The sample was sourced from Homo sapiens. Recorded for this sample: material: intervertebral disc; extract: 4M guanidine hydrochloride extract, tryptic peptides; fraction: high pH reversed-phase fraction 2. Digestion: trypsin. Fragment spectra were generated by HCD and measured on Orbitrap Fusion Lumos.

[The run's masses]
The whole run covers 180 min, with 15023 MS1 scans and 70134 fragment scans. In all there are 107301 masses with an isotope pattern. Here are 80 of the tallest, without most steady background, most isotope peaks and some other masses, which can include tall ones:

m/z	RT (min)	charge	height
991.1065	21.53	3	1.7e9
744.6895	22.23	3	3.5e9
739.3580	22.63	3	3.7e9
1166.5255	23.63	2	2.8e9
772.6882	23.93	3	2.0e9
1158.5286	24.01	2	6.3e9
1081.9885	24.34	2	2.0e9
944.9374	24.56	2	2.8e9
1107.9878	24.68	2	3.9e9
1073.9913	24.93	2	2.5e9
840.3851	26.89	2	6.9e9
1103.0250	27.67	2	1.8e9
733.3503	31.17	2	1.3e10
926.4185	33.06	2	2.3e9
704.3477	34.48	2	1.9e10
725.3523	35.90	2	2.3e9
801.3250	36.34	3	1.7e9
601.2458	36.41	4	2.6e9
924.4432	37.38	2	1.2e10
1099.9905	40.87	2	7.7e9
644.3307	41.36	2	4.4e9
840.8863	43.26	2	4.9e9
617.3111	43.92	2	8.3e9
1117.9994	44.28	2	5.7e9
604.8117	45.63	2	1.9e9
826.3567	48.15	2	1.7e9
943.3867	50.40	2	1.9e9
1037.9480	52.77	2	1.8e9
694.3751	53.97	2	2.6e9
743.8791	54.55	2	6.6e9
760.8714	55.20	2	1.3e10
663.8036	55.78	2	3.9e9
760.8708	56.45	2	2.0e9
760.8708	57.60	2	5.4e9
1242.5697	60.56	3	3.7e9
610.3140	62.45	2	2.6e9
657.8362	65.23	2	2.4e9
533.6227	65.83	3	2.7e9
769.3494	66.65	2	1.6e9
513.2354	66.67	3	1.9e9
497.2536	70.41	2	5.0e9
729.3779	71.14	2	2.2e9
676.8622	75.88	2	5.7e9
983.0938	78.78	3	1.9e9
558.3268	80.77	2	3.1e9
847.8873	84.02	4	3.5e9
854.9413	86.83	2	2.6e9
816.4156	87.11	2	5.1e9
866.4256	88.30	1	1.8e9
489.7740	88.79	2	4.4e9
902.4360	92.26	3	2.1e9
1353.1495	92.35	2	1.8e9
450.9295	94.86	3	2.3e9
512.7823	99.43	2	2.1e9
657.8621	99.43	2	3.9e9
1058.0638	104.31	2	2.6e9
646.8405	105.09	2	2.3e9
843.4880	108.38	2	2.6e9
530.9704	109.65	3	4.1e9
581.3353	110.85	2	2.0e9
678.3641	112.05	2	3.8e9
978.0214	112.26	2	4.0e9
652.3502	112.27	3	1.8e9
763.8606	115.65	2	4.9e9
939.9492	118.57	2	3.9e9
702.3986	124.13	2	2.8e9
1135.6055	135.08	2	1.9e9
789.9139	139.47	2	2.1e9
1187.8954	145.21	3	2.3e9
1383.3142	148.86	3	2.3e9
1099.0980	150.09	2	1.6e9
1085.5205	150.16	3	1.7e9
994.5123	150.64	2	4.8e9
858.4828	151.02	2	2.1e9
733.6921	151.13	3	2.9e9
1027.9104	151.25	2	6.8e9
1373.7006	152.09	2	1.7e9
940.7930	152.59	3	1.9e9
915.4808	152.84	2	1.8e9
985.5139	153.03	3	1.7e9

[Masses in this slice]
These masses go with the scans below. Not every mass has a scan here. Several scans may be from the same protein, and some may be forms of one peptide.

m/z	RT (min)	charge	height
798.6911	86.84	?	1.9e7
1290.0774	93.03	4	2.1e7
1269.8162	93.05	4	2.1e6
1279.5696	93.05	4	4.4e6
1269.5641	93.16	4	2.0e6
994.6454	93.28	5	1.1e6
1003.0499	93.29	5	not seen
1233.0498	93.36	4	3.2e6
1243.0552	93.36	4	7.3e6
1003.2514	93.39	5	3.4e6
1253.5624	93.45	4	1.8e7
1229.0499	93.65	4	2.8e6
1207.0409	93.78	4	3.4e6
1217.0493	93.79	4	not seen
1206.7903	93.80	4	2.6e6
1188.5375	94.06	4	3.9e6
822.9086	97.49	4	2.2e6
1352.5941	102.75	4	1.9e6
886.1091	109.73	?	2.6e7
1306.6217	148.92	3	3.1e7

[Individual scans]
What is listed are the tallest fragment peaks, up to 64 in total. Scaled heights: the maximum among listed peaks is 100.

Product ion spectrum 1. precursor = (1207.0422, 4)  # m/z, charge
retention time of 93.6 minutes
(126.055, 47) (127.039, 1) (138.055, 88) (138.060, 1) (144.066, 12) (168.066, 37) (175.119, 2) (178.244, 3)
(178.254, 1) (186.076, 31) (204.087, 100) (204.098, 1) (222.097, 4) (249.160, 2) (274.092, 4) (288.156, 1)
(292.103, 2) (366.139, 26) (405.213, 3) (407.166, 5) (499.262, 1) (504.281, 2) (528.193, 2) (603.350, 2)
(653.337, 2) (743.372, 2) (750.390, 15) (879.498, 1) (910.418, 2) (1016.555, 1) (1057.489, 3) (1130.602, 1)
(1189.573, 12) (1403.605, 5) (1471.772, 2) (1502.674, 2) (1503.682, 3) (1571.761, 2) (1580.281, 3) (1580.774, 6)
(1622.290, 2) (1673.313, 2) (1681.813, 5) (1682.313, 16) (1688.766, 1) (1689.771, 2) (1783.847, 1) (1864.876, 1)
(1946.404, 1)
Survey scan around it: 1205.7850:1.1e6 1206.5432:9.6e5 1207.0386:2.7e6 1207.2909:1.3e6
Assigned peaks: y4 499.26 | y6 653.34 | y7 750.39 | y8 910.42 | y9 1057.49 | y13 1403.61 | y14 1502.67 | y16 1688.77 | b3 405.21 | b4 504.28 | b5 603.35 | b7 879.50 | b8 1016.56 | b9 1130.60 | b12 1471.77 | y17-H2O 1783.85 | a2 249.16 | oxonium HexNAc fragment 138.06 | oxonium HexNAc fragment 144.07 | oxonium HexNAc-2H2O 168.07 | oxonium HexNAc-H2O 186.08 | oxonium HexNAc 204.09 | oxonium HexHexNAc 366.14 | oxonium Hex2HexNAc 528.19 | Y0++ 1580.28 | Y1++ 1681.81 | y14 M+1 1503.68 | Y0++ M+1 1580.77 | Y1++ M+1 1682.31 | y16 M+1 1689.77
Candidates:
1. YIQVVYLHNNNISVVGSSDFC[+57.0215]PPGHNTK plus an N-glycan near 1664 Da; its composition is open, taking the precursor as the M+2 isotope peak - 0.90
Source protein: Decorin (DCN, P07585)

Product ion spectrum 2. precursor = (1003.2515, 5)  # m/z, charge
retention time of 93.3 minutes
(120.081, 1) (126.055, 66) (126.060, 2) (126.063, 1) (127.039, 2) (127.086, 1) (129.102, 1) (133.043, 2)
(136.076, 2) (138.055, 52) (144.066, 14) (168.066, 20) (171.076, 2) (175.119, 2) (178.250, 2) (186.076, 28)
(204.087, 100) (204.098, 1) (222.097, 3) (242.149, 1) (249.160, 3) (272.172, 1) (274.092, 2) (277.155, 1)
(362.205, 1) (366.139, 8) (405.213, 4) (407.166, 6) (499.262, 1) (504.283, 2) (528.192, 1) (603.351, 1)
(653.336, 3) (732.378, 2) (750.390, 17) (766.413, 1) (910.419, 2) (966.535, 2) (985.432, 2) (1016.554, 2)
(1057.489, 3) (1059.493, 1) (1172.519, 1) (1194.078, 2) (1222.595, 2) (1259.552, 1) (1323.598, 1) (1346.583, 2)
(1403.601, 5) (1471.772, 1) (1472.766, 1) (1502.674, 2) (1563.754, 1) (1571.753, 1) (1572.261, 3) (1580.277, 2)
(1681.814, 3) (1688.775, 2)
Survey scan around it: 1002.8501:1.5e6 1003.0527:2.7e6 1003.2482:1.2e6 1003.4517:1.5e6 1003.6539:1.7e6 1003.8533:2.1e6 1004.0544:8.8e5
Assigned peaks: y3 362.21 | y4 499.26 | y6 653.34 | y7 750.39 | y8 910.42 | y9 1057.49 | y10 1172.52 | y11 1259.55 | y12 1346.58 | y13 1403.60 | y14 1502.67 | y16 1688.78 | b2 277.16 | b3 405.21 | b4 504.28 | b5 603.35 | b6 766.41 | b8 1016.55 | b12 1471.77 | y1-H2O 129.10 | y7-H2O 732.38 | a2 249.16 | oxonium HexNAc fragment 138.06 | oxonium HexNAc fragment 144.07 | oxonium HexNAc-2H2O 168.07 | oxonium HexNAc-H2O 186.08 | oxonium HexNAc 204.09 | oxonium HexHexNAc 366.14 | oxonium Hex2HexNAc 528.19 | Y0++ 1580.28 | Y1++ 1681.81 | IQ internal 242.15 | F immonium 120.08 | C(cam) immonium 133.04 | Y immonium 136.08 | b12 M+1 1472.77
Candidates:
1. YIQVVYLHNNNISVVGSSDFC[+57.0215]PPGHNTK, glycosylated (about 1851 Da of glycan, composition uncertain), taking the precursor as the M+2 isotope peak - 0.90
Source protein: Decorin (DCN, P07585)

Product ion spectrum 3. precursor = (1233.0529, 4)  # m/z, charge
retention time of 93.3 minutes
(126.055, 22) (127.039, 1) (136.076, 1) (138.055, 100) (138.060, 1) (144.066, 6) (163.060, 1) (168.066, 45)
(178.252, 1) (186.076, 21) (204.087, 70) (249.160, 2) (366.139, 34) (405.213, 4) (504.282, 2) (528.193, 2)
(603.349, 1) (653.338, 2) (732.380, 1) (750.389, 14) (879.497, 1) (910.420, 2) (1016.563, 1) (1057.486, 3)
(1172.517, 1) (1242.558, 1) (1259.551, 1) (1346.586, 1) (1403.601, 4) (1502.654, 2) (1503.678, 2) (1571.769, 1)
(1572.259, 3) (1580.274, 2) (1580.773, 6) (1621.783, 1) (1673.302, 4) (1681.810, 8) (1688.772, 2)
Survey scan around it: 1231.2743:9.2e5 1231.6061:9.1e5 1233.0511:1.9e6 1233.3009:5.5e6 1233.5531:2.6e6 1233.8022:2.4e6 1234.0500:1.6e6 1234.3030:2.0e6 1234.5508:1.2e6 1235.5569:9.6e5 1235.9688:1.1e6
Assigned peaks: y6 653.34 | y7 750.39 | y8 910.42 | y9 1057.49 | y10 1172.52 | y11 1259.55 | y12 1346.59 | y13 1403.60 | y16 1688.77 | b3 405.21 | b4 504.28 | b5 603.35 | b7 879.50 | b8 1016.56 | y7-H2O 732.38 | a2 249.16 | oxonium HexNAc fragment 138.06 | oxonium HexNAc fragment 144.07 | oxonium HexNAc-2H2O 168.07 | oxonium HexNAc-H2O 186.08 | oxonium HexNAc 204.09 | oxonium HexHexNAc 366.14 | oxonium Hex2HexNAc 528.19 | Y0++ 1580.27 | Y1++ 1681.81 | Y immonium 136.08 | Y0++ M+1 1580.77
Candidates:
1. YIQVVYLHNNNISVVGSSDFC[+57.0215]PPGHNTK plus an N-glycan near 1769 Da; its composition is open, taking the precursor as the M+1 isotope peak - 0.90
Source protein: Decorin (DCN, P07585)

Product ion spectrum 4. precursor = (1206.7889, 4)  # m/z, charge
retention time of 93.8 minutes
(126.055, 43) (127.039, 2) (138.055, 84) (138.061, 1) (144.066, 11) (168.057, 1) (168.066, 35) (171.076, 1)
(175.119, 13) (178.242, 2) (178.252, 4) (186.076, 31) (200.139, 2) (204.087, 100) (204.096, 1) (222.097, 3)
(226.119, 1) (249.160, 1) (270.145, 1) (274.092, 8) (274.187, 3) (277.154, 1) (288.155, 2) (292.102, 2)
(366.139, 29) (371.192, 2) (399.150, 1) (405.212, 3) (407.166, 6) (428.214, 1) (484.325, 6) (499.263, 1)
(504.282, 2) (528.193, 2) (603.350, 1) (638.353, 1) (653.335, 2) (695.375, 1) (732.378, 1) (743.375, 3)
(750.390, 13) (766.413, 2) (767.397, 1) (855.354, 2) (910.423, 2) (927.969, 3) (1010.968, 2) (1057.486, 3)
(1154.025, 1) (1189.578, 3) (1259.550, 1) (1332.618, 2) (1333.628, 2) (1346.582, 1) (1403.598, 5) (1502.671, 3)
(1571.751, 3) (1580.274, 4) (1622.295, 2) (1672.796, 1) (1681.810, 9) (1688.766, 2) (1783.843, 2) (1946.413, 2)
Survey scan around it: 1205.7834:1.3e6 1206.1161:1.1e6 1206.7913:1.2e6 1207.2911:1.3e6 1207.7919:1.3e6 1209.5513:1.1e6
Assigned peaks: y4 499.26 | y6 653.34 | y7 750.39 | y8 910.42 | y9 1057.49 | y11 1259.55 | y12 1346.58 | y13 1403.60 | y14 1502.67 | y16 1688.77 | b2 277.15 | b3 405.21 | b4 504.28 | b5 603.35 | b6 766.41 | y7-H2O 732.38 | y17-H2O 1783.84 | a2 249.16 | oxonium HexNAc fragment 138.06 | oxonium HexNAc fragment 144.07 | oxonium HexNAc-2H2O 168.07 | oxonium HexNAc-H2O 186.08 | oxonium HexNAc 204.09 | oxonium HexHexNAc 366.14 | oxonium Hex2HexNAc 528.19 | Y0++ 1580.27 | Y1++ 1681.81
Candidates:
1. YIQVVYLHNNNISVVGSSDFC[+57.0215]PPGHNTK plus an N-glycan near 1664 Da; its composition is open, taking the precursor as the M+1 isotope peak - 0.90
Source protein: Decorin (DCN, P07585)

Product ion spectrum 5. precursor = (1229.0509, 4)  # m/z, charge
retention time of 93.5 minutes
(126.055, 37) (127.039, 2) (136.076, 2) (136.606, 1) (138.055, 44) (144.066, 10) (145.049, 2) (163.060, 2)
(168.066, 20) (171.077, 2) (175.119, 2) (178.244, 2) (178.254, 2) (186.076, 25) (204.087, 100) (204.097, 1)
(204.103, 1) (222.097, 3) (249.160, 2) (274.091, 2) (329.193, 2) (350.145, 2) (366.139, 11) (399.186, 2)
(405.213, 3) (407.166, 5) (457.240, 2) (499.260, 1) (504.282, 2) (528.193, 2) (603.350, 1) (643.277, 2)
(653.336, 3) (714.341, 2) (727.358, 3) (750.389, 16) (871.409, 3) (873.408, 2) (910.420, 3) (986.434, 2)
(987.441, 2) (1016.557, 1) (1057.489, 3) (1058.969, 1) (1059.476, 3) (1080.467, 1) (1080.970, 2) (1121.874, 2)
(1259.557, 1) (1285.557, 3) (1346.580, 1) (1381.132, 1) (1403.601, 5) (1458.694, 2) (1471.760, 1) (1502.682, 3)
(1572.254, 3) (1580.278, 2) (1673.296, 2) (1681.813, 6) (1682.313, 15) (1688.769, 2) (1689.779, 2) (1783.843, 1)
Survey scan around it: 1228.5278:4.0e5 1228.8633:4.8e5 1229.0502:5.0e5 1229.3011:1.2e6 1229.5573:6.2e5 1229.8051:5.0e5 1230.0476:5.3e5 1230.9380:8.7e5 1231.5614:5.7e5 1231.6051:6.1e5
Assigned peaks: y4 499.26 | y6 653.34 | y7 750.39 | y8 910.42 | y9 1057.49 | y11 1259.56 | y12 1346.58 | y13 1403.60 | y14 1502.68 | y16 1688.77 | b3 405.21 | b4 504.28 | b5 603.35 | b8 1016.56 | b12 1471.76 | y17-H2O 1783.84 | a2 249.16 | oxonium HexNAc fragment 138.06 | oxonium HexNAc fragment 144.07 | oxonium HexNAc-2H2O 168.07 | oxonium HexNAc-H2O 186.08 | oxonium HexNAc 204.09 | oxonium HexHexNAc 366.14 | oxonium Hex2HexNAc 528.19 | Y0++ 1580.28 | Y1++ 1681.81 | Y immonium 136.08 | Y1++ M+1 1682.31 | y16 M+1 1689.78
Candidates:
1. YIQVVYLHNNNISVVGSSDFC[+57.0215]PPGHNTK with an N-glycan of about 1753 Da, composition not settled, taking the precursor as the M+1 isotope peak - 0.90
Source protein: Decorin (DCN, P07585)

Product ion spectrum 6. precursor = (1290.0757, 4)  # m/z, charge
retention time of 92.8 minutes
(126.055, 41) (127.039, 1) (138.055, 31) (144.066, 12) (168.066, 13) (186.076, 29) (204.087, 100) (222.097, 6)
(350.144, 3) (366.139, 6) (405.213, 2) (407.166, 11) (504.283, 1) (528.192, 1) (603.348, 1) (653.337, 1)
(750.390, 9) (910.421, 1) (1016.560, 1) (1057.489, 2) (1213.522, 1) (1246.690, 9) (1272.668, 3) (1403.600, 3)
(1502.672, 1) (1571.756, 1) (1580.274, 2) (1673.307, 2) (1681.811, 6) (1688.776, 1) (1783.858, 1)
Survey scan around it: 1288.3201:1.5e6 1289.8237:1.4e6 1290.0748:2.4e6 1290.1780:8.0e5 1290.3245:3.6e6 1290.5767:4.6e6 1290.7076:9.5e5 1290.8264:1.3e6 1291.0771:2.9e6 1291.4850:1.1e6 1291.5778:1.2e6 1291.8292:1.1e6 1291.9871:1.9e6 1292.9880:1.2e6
Assigned peaks: y6 653.34 | y7 750.39 | y8 910.42 | y9 1057.49 | y13 1403.60 | y14 1502.67 | y16 1688.78 | b3 405.21 | b4 504.28 | b5 603.35 | b8 1016.56 | y17-H2O 1783.86 | oxonium HexNAc fragment 138.06 | oxonium HexNAc fragment 144.07 | oxonium HexNAc-2H2O 168.07 | oxonium HexNAc-H2O 186.08 | oxonium HexNAc 204.09 | oxonium HexHexNAc 366.14 | oxonium Hex2HexNAc 528.19 | Y0++ 1580.27 | Y1++ 1681.81
Candidates:
1. YIQVVYLHNNNISVVGSSDFC[+57.0215]PPGHNTK with an N-glycan of about 1997 Da, composition not settled, taking the precursor as the M+1 isotope peak - 0.90
Source protein: Decorin (DCN, P07585)

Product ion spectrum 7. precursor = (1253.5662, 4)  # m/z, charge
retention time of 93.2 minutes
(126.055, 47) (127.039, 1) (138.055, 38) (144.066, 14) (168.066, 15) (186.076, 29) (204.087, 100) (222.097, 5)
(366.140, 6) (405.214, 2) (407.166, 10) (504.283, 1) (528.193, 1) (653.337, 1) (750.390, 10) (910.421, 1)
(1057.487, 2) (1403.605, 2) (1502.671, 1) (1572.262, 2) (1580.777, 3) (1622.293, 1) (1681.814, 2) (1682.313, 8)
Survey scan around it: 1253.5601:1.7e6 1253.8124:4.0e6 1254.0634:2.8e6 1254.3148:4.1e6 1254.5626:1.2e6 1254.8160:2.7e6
Assigned peaks: no assignments
Candidates: none found

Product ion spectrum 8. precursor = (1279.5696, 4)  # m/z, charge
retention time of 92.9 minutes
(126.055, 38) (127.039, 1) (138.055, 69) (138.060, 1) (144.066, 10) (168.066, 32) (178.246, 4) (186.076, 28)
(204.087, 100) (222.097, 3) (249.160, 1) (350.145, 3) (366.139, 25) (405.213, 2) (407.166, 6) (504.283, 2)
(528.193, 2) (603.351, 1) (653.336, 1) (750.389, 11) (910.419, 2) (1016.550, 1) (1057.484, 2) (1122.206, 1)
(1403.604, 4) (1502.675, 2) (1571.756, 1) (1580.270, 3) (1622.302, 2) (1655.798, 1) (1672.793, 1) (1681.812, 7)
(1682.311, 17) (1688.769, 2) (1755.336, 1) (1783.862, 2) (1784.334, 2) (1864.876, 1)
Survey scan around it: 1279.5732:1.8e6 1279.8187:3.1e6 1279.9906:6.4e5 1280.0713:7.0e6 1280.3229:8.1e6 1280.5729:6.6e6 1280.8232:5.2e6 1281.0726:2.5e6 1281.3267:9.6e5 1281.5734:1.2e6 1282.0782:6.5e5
Assigned peaks: y6 653.34 | y7 750.39 | y8 910.42 | y9 1057.48 | y13 1403.60 | y14 1502.68 | y16 1688.77 | b3 405.21 | b4 504.28 | b5 603.35 | b8 1016.55 | a2 249.16 | oxonium HexNAc fragment 138.06 | oxonium HexNAc fragment 144.07 | oxonium HexNAc-2H2O 168.07 | oxonium HexNAc-H2O 186.08 | oxonium HexNAc 204.09 | oxonium HexHexNAc 366.14 | oxonium Hex2HexNAc 528.19 | Y0++ 1580.27 | Y1++ 1681.81 | Y1++ M+1 1682.31
Candidates:
1. YIQVVYLHNNNISVVGSSDFC[+57.0215]PPGHNTK plus an N-glycan near 1956 Da; its composition is open - 0.90
Source protein: Decorin (DCN, P07585)

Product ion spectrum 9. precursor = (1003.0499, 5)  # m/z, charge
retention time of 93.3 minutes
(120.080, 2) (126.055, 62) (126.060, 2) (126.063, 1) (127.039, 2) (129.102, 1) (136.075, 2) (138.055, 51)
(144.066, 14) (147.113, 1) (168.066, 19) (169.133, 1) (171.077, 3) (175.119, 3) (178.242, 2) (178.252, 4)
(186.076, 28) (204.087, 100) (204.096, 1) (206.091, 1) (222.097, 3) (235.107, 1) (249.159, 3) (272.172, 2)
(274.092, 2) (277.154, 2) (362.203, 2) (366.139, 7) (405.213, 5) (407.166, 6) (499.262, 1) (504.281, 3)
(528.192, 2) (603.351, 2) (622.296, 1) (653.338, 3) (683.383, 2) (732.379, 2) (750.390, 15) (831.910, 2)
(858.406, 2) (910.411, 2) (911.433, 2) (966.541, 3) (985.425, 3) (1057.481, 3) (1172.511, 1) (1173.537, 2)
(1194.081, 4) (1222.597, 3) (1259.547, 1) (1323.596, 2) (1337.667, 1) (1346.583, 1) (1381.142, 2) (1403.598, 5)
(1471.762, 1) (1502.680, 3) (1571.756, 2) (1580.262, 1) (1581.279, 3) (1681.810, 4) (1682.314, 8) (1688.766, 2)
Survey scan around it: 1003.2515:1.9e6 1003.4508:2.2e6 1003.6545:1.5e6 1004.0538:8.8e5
Assigned peaks: y1 147.11 | y3 362.20 | y4 499.26 | y6 653.34 | y7 750.39 | y8 910.41 | y9 1057.48 | y10 1172.51 | y11 1259.55 | y12 1346.58 | y13 1403.60 | y14 1502.68 | y16 1688.77 | b2 277.15 | b3 405.21 | b4 504.28 | b5 603.35 | b12 1471.76 | y1-H2O 129.10 | y7-H2O 732.38 | a2 249.16 | oxonium HexNAc fragment 138.06 | oxonium HexNAc fragment 144.07 | oxonium HexNAc-2H2O 168.07 | oxonium HexNAc-H2O 186.08 | oxonium HexNAc 204.09 | oxonium HexHexNAc 366.14 | oxonium Hex2HexNAc 528.19 | Y0++ 1580.26 | Y1++ 1681.81 | F immonium 120.08 | Y immonium 136.08 | Y1++ M+1 1682.31
Candidates:
1. YIQVVYLHNNNISVVGSSDFC[+57.0215]PPGHNTK plus an N-glycan near 1851 Da; its composition is open, taking the precursor as the M+1 isotope peak - 0.90
Source protein: Decorin (DCN, P07585)

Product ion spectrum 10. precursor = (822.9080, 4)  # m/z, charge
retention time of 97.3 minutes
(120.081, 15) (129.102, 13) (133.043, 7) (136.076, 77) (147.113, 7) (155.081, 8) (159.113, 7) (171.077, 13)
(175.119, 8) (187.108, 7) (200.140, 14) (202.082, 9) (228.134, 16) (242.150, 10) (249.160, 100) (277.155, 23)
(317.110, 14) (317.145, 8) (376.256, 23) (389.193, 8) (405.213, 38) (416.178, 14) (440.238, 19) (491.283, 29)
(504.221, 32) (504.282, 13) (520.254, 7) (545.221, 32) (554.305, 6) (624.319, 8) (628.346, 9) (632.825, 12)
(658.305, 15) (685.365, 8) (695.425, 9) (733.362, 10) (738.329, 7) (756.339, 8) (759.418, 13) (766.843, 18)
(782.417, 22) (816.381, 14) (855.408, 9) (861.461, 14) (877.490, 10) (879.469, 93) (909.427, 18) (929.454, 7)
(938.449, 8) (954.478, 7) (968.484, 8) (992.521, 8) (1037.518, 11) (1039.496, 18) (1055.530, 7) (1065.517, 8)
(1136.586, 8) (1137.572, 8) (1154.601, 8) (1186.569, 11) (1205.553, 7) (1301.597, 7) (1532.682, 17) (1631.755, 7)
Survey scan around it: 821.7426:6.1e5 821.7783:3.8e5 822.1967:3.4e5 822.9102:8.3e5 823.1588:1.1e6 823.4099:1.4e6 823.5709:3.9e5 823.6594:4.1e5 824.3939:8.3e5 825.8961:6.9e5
Assigned peaks: y1 147.11 | y3 376.26 | y4 491.28 | y5 628.35 | y6 685.37 | y7 782.42 | y8 879.47 | y8++ 440.24 | y9 1039.50 | y9++ 520.25 | y10 1186.57 | y11 1301.60 | y13++ 738.33 | y14 1532.68 | y14++ 766.84 | y15 1631.76 | y15++ 816.38 | y17++ 909.43 | b2 277.16 | b3 405.21 | b4 504.28 | y1-H2O 129.10 | y8-H2O 861.46 | a2 249.16 | PG internal 155.08 | SV-CO internal 159.11 | SV internal 187.11 | QV-CO internal 200.14 | QV internal 228.13 | IQ internal 242.15 | PPGH internal 389.19 | PPGHN[+0.9840] internal 504.22 | F immonium 120.08 | C(cam) immonium 133.04 | Y immonium 136.08
Candidates:
1. YIQVVYLHNNNISVVGSSDFC[+57.0215]PPGHN[+0.9840]TKK - 0.99
Source protein: Decorin (DCN, P07585)

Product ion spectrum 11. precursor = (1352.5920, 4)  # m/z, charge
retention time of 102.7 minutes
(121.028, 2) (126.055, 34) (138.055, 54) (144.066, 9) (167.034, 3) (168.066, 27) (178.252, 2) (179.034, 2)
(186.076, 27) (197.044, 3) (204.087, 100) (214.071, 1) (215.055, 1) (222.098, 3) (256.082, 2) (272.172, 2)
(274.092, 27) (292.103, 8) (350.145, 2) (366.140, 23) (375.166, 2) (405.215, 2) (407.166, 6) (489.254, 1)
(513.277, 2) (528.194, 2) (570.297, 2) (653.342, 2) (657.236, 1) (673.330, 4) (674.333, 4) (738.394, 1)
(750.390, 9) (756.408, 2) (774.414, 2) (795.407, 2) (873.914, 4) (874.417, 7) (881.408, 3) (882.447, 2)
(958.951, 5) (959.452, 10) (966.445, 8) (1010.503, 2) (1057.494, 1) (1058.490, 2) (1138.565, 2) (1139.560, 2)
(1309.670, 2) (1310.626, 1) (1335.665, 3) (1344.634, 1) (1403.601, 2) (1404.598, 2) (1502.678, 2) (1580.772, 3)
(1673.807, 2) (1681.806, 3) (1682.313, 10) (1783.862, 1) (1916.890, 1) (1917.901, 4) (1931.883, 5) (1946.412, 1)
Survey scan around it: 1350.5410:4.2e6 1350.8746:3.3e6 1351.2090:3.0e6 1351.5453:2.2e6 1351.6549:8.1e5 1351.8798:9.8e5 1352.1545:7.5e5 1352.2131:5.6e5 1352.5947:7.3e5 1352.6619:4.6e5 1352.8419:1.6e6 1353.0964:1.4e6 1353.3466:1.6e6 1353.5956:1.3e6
Assigned peaks: no assignments
Candidates: unassigned

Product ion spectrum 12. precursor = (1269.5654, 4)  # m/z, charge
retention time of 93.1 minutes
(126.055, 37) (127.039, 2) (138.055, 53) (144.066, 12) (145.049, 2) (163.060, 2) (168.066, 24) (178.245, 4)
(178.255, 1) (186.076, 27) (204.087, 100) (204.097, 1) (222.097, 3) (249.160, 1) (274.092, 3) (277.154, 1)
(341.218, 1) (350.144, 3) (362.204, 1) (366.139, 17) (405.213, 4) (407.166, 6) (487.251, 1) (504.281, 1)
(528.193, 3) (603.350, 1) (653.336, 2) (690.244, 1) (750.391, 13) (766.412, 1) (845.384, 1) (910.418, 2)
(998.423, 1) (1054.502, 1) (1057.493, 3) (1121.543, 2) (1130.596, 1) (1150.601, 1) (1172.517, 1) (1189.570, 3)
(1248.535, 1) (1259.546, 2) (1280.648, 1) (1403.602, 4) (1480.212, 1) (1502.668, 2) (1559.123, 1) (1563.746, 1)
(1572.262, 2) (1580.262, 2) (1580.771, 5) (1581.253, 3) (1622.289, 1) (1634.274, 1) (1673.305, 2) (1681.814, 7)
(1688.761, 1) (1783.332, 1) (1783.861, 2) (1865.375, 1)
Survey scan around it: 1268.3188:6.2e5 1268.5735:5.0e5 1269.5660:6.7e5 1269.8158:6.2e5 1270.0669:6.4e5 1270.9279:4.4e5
Assigned peaks: y3 362.20 | y6 653.34 | y7 750.39 | y8 910.42 | y9 1057.49 | y10 1172.52 | y11 1259.55 | y13 1403.60 | y14 1502.67 | y16 1688.76 | b2 277.15 | b3 405.21 | b4 504.28 | b5 603.35 | b6 766.41 | b9 1130.60 | b4-NH3 487.25 | a2 249.16 | oxonium HexNAc fragment 138.06 | oxonium HexNAc fragment 144.07 | oxonium HexNAc-2H2O 168.07 | oxonium HexNAc-H2O 186.08 | oxonium HexNAc 204.09 | oxonium HexHexNAc 366.14 | oxonium Hex2HexNAc 528.19 | Y1+++ 1121.54 | Y0++ 1580.26 | Y1++ 1681.81 | Y2++ 1783.33 | IQV internal 341.22 | Y0++ M+1 1580.77
Candidates:
1. YIQVVYLHNNNISVVGSSDFC[+57.0215]PPGHNTK carrying about 1915 Da of N-glycan of unsettled composition, taking the precursor as the M+1 isotope peak - 0.90
Source protein: Decorin (DCN, P07585)

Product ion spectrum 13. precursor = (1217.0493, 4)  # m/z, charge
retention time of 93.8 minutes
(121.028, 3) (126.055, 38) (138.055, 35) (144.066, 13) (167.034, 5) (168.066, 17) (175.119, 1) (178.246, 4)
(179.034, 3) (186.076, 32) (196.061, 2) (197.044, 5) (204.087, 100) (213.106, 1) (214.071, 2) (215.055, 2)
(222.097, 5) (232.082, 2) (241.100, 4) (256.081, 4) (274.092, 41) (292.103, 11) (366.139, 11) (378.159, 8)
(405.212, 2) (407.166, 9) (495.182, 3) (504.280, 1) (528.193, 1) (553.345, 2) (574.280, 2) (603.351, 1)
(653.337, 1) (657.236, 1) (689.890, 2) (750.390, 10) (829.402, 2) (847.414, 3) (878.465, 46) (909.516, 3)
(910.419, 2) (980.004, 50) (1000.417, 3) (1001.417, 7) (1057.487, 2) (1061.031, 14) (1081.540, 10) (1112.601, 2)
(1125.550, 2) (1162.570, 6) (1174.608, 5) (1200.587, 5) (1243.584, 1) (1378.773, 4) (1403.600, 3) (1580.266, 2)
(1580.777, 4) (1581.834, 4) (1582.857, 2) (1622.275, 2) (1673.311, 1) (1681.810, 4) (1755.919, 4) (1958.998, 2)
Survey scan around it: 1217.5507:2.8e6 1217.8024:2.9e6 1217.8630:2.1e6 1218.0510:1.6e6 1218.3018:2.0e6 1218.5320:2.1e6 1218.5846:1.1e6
Assigned peaks: y6 653.34 | y7 750.39 | y8 910.42 | y9 1057.49 | y13 1403.60 | b3 405.21 | b4 504.28 | b5 603.35 | b20++ 1125.55 | oxonium HexNAc fragment 138.06 | oxonium HexNAc fragment 144.07 | oxonium HexNAc-2H2O 168.07 | oxonium HexNAc-H2O 186.08 | oxonium HexNAc 204.09 | oxonium HexHexNAc 366.14 | oxonium Hex2HexNAc 528.19 | Y0++ 1580.27 | Y1++ 1681.81 | Y0++ M+1 1580.78
Candidates:
1. YIQVVYLHNNNISVVGSSDFC[+57.0215]PPGHNTK with an N-glycan of about 1705 Da, composition not settled, taking the precursor as the M+1 isotope peak - 0.90
Source protein: Decorin (DCN, P07585)

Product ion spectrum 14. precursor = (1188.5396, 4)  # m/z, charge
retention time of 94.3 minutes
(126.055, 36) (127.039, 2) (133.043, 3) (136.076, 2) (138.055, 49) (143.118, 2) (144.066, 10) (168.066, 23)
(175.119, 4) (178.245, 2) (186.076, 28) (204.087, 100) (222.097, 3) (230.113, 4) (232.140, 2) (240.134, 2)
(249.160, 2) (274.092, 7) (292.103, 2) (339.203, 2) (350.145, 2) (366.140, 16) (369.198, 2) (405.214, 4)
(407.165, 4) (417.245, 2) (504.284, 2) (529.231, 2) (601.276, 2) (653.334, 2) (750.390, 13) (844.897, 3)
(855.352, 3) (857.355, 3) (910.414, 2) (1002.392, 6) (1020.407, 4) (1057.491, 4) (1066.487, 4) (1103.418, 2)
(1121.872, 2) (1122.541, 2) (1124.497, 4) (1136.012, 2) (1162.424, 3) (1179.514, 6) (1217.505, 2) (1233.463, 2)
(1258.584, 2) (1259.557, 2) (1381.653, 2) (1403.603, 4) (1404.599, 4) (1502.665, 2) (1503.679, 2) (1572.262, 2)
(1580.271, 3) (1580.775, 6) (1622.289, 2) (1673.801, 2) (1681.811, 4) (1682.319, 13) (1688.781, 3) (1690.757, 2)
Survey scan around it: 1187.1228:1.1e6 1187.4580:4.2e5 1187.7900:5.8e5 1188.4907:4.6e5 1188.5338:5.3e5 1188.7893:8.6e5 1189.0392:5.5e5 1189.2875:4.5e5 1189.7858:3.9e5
Assigned peaks: y6 653.33 | y7 750.39 | y8 910.41 | y9 1057.49 | y11 1259.56 | y13 1403.60 | y14 1502.67 | y16 1688.78 | y16++ 844.90 | b3 405.21 | b4 504.28 | a2 249.16 | oxonium HexNAc fragment 138.06 | oxonium HexNAc fragment 144.07 | oxonium HexNAc-2H2O 168.07 | oxonium HexNAc-H2O 186.08 | oxonium HexNAc 204.09 | oxonium NeuAc-H2O 274.09 | oxonium NeuAc 292.10 | oxonium HexHexNAc 366.14 | Y0++ 1580.27 | Y1++ 1681.81 | C(cam) immonium 133.04 | Y immonium 136.08 | y13 M+1 1404.60 | y14 M+1 1503.68 | Y0++ M+1 1580.78 | Y1++ M+1 1682.32
Candidates:
1. YIQVVYLHNNN[+1589.5714]ISVVGSSDFC[+57.0215]PPGHNTK selected as M+2 - 0.90
Source protein: Decorin (DCN, P07585)

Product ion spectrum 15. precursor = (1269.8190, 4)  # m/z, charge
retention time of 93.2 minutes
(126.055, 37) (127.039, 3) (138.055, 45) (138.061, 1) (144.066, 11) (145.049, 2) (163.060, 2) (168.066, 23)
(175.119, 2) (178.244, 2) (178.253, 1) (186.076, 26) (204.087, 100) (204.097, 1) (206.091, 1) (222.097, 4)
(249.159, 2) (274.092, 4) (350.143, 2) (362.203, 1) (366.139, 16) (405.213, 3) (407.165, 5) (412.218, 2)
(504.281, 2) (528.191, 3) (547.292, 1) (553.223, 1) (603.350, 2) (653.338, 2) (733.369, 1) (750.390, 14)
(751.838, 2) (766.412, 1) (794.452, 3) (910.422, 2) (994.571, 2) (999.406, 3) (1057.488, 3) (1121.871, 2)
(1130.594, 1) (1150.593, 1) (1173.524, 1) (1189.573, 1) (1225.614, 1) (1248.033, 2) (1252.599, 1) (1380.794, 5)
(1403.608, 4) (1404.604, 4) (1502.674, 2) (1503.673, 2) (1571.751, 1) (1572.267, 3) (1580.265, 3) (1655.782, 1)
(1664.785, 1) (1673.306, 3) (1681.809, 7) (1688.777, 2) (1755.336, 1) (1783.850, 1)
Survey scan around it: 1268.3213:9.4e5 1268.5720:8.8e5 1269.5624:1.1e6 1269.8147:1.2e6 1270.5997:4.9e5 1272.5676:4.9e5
Assigned peaks: y3 362.20 | y6 653.34 | y7 750.39 | y8 910.42 | y9 1057.49 | y13 1403.61 | y14 1502.67 | y14++ 751.84 | y16 1688.78 | b3 405.21 | b4 504.28 | b5 603.35 | b6 766.41 | b9 1130.59 | y7-NH3 733.37 | y17-H2O 1783.85 | a2 249.16 | oxonium HexNAc fragment 138.06 | oxonium HexNAc fragment 144.07 | oxonium HexNAc-2H2O 168.07 | oxonium HexNAc-H2O 186.08 | oxonium HexNAc 204.09 | oxonium HexHexNAc 366.14 | oxonium Hex2HexNAc 528.19 | Y0++ 1580.27 | Y1++ 1681.81 | y13 M+1 1404.60 | y14 M+1 1503.67
Candidates:
1. YIQVVYLHNNNISVVGSSDFC[+57.0215]PPGHNTK plus an N-glycan near 1915 Da; its composition is open, taking the precursor as the M+2 isotope peak - 0.90
Source protein: Decorin (DCN, P07585)

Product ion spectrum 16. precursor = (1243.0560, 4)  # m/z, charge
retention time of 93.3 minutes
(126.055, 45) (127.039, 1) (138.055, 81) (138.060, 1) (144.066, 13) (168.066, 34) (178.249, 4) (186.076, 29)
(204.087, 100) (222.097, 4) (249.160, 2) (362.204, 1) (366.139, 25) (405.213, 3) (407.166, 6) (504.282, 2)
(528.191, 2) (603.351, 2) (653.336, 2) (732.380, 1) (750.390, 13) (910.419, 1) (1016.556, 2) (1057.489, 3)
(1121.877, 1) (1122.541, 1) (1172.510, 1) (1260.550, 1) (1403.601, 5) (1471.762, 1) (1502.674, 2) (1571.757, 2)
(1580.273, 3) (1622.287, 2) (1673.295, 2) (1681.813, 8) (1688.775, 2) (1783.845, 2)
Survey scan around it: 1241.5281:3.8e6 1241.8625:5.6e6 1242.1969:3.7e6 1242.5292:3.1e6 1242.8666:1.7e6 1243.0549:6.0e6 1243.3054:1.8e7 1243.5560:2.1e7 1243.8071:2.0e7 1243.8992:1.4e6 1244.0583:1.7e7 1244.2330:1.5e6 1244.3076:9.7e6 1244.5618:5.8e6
Assigned peaks: y3 362.20 | y6 653.34 | y7 750.39 | y8 910.42 | y9 1057.49 | y10 1172.51 | y13 1403.60 | y14 1502.67 | y16 1688.78 | b3 405.21 | b4 504.28 | b5 603.35 | b8 1016.56 | b12 1471.76 | y7-H2O 732.38 | y17-H2O 1783.85 | a2 249.16 | oxonium HexNAc fragment 138.06 | oxonium HexNAc fragment 144.07 | oxonium HexNAc-2H2O 168.07 | oxonium HexNAc-H2O 186.08 | oxonium HexNAc 204.09 | oxonium HexHexNAc 366.14 | oxonium Hex2HexNAc 528.19 | Y0++ 1580.27 | Y1++ 1681.81
Candidates:
1. YIQVVYLHNNNISVVGSSDFC[+57.0215]PPGHNTK with an N-glycan of about 1810 Da, composition not settled - 0.90
Source protein: Decorin (DCN, P07585)

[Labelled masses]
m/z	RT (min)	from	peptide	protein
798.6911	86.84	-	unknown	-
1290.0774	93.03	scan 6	YIQVVYLHNNNISVVGSSDFC[+57.0215]PPGHNTK, glycosylated (about 1997 Da of glycan, composition uncertain), taking the precursor as the M+1 isotope peak	DCN
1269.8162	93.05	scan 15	YIQVVYLHNNNISVVGSSDFC[+57.0215]PPGHNTK, glycosylated (about 1915 Da of glycan, composition uncertain), taking the precursor as the M+2 isotope peak	DCN
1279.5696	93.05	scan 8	YIQVVYLHNNNISVVGSSDFC[+57.0215]PPGHNTK plus an N-glycan near 1956 Da; its composition is open	DCN
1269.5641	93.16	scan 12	YIQVVYLHNNNISVVGSSDFC[+57.0215]PPGHNTK plus an N-glycan near 1915 Da; its composition is open, taking the precursor as the M+1 isotope peak	DCN
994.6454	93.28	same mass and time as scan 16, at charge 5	YIQVVYLHNNNISVVGSSDFC[+57.0215]PPGHNTK, glycosylated (about 1810 Da of glycan, composition uncertain)	DCN
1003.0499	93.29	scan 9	YIQVVYLHNNNISVVGSSDFC[+57.0215]PPGHNTK, glycosylated (about 1851 Da of glycan, composition uncertain), taking the precursor as the M+1 isotope peak	DCN
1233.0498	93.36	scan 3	YIQVVYLHNNNISVVGSSDFC[+57.0215]PPGHNTK carrying about 1769 Da of N-glycan of unsettled composition, taking the precursor as the M+1 isotope peak	DCN
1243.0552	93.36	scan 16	YIQVVYLHNNNISVVGSSDFC[+57.0215]PPGHNTK with an N-glycan of about 1810 Da, composition not settled	DCN
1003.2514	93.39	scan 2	YIQVVYLHNNNISVVGSSDFC[+57.0215]PPGHNTK plus an N-glycan near 1851 Da; its composition is open, taking the precursor as the M+2 isotope peak	DCN
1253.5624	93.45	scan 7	unknown	-
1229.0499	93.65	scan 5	YIQVVYLHNNNISVVGSSDFC[+57.0215]PPGHNTK plus an N-glycan near 1753 Da; its composition is open, taking the precursor as the M+1 isotope peak	DCN
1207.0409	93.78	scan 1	YIQVVYLHNNNISVVGSSDFC[+57.0215]PPGHNTK plus an N-glycan near 1664 Da; its composition is open, taking the precursor as the M+2 isotope peak	DCN
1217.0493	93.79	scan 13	YIQVVYLHNNNISVVGSSDFC[+57.0215]PPGHNTK with an N-glycan of about 1705 Da, composition not settled, taking the precursor as the M+1 isotope peak	DCN
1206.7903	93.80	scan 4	YIQVVYLHNNNISVVGSSDFC[+57.0215]PPGHNTK, glycosylated (about 1664 Da of glycan, composition uncertain), taking the precursor as the M+1 isotope peak	DCN
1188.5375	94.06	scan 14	YIQVVYLHNNN[+1589.5714]ISVVGSSDFC[+57.0215]PPGHNTK selected as M+2	DCN
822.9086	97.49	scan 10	YIQVVYLHNNNISVVGSSDFC[+57.0215]PPGHN[+0.9840]TKK	DCN
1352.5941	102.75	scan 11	unknown	-
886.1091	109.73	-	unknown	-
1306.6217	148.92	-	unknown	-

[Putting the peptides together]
- Scans 1, 2, 3, 4, 5, 6, 8, 9, 10, 12, 13, 14, 15 and 16: 2 peptides of Decorin (DCN, P07585). These scans cover residues 293-321 of its 359 residues.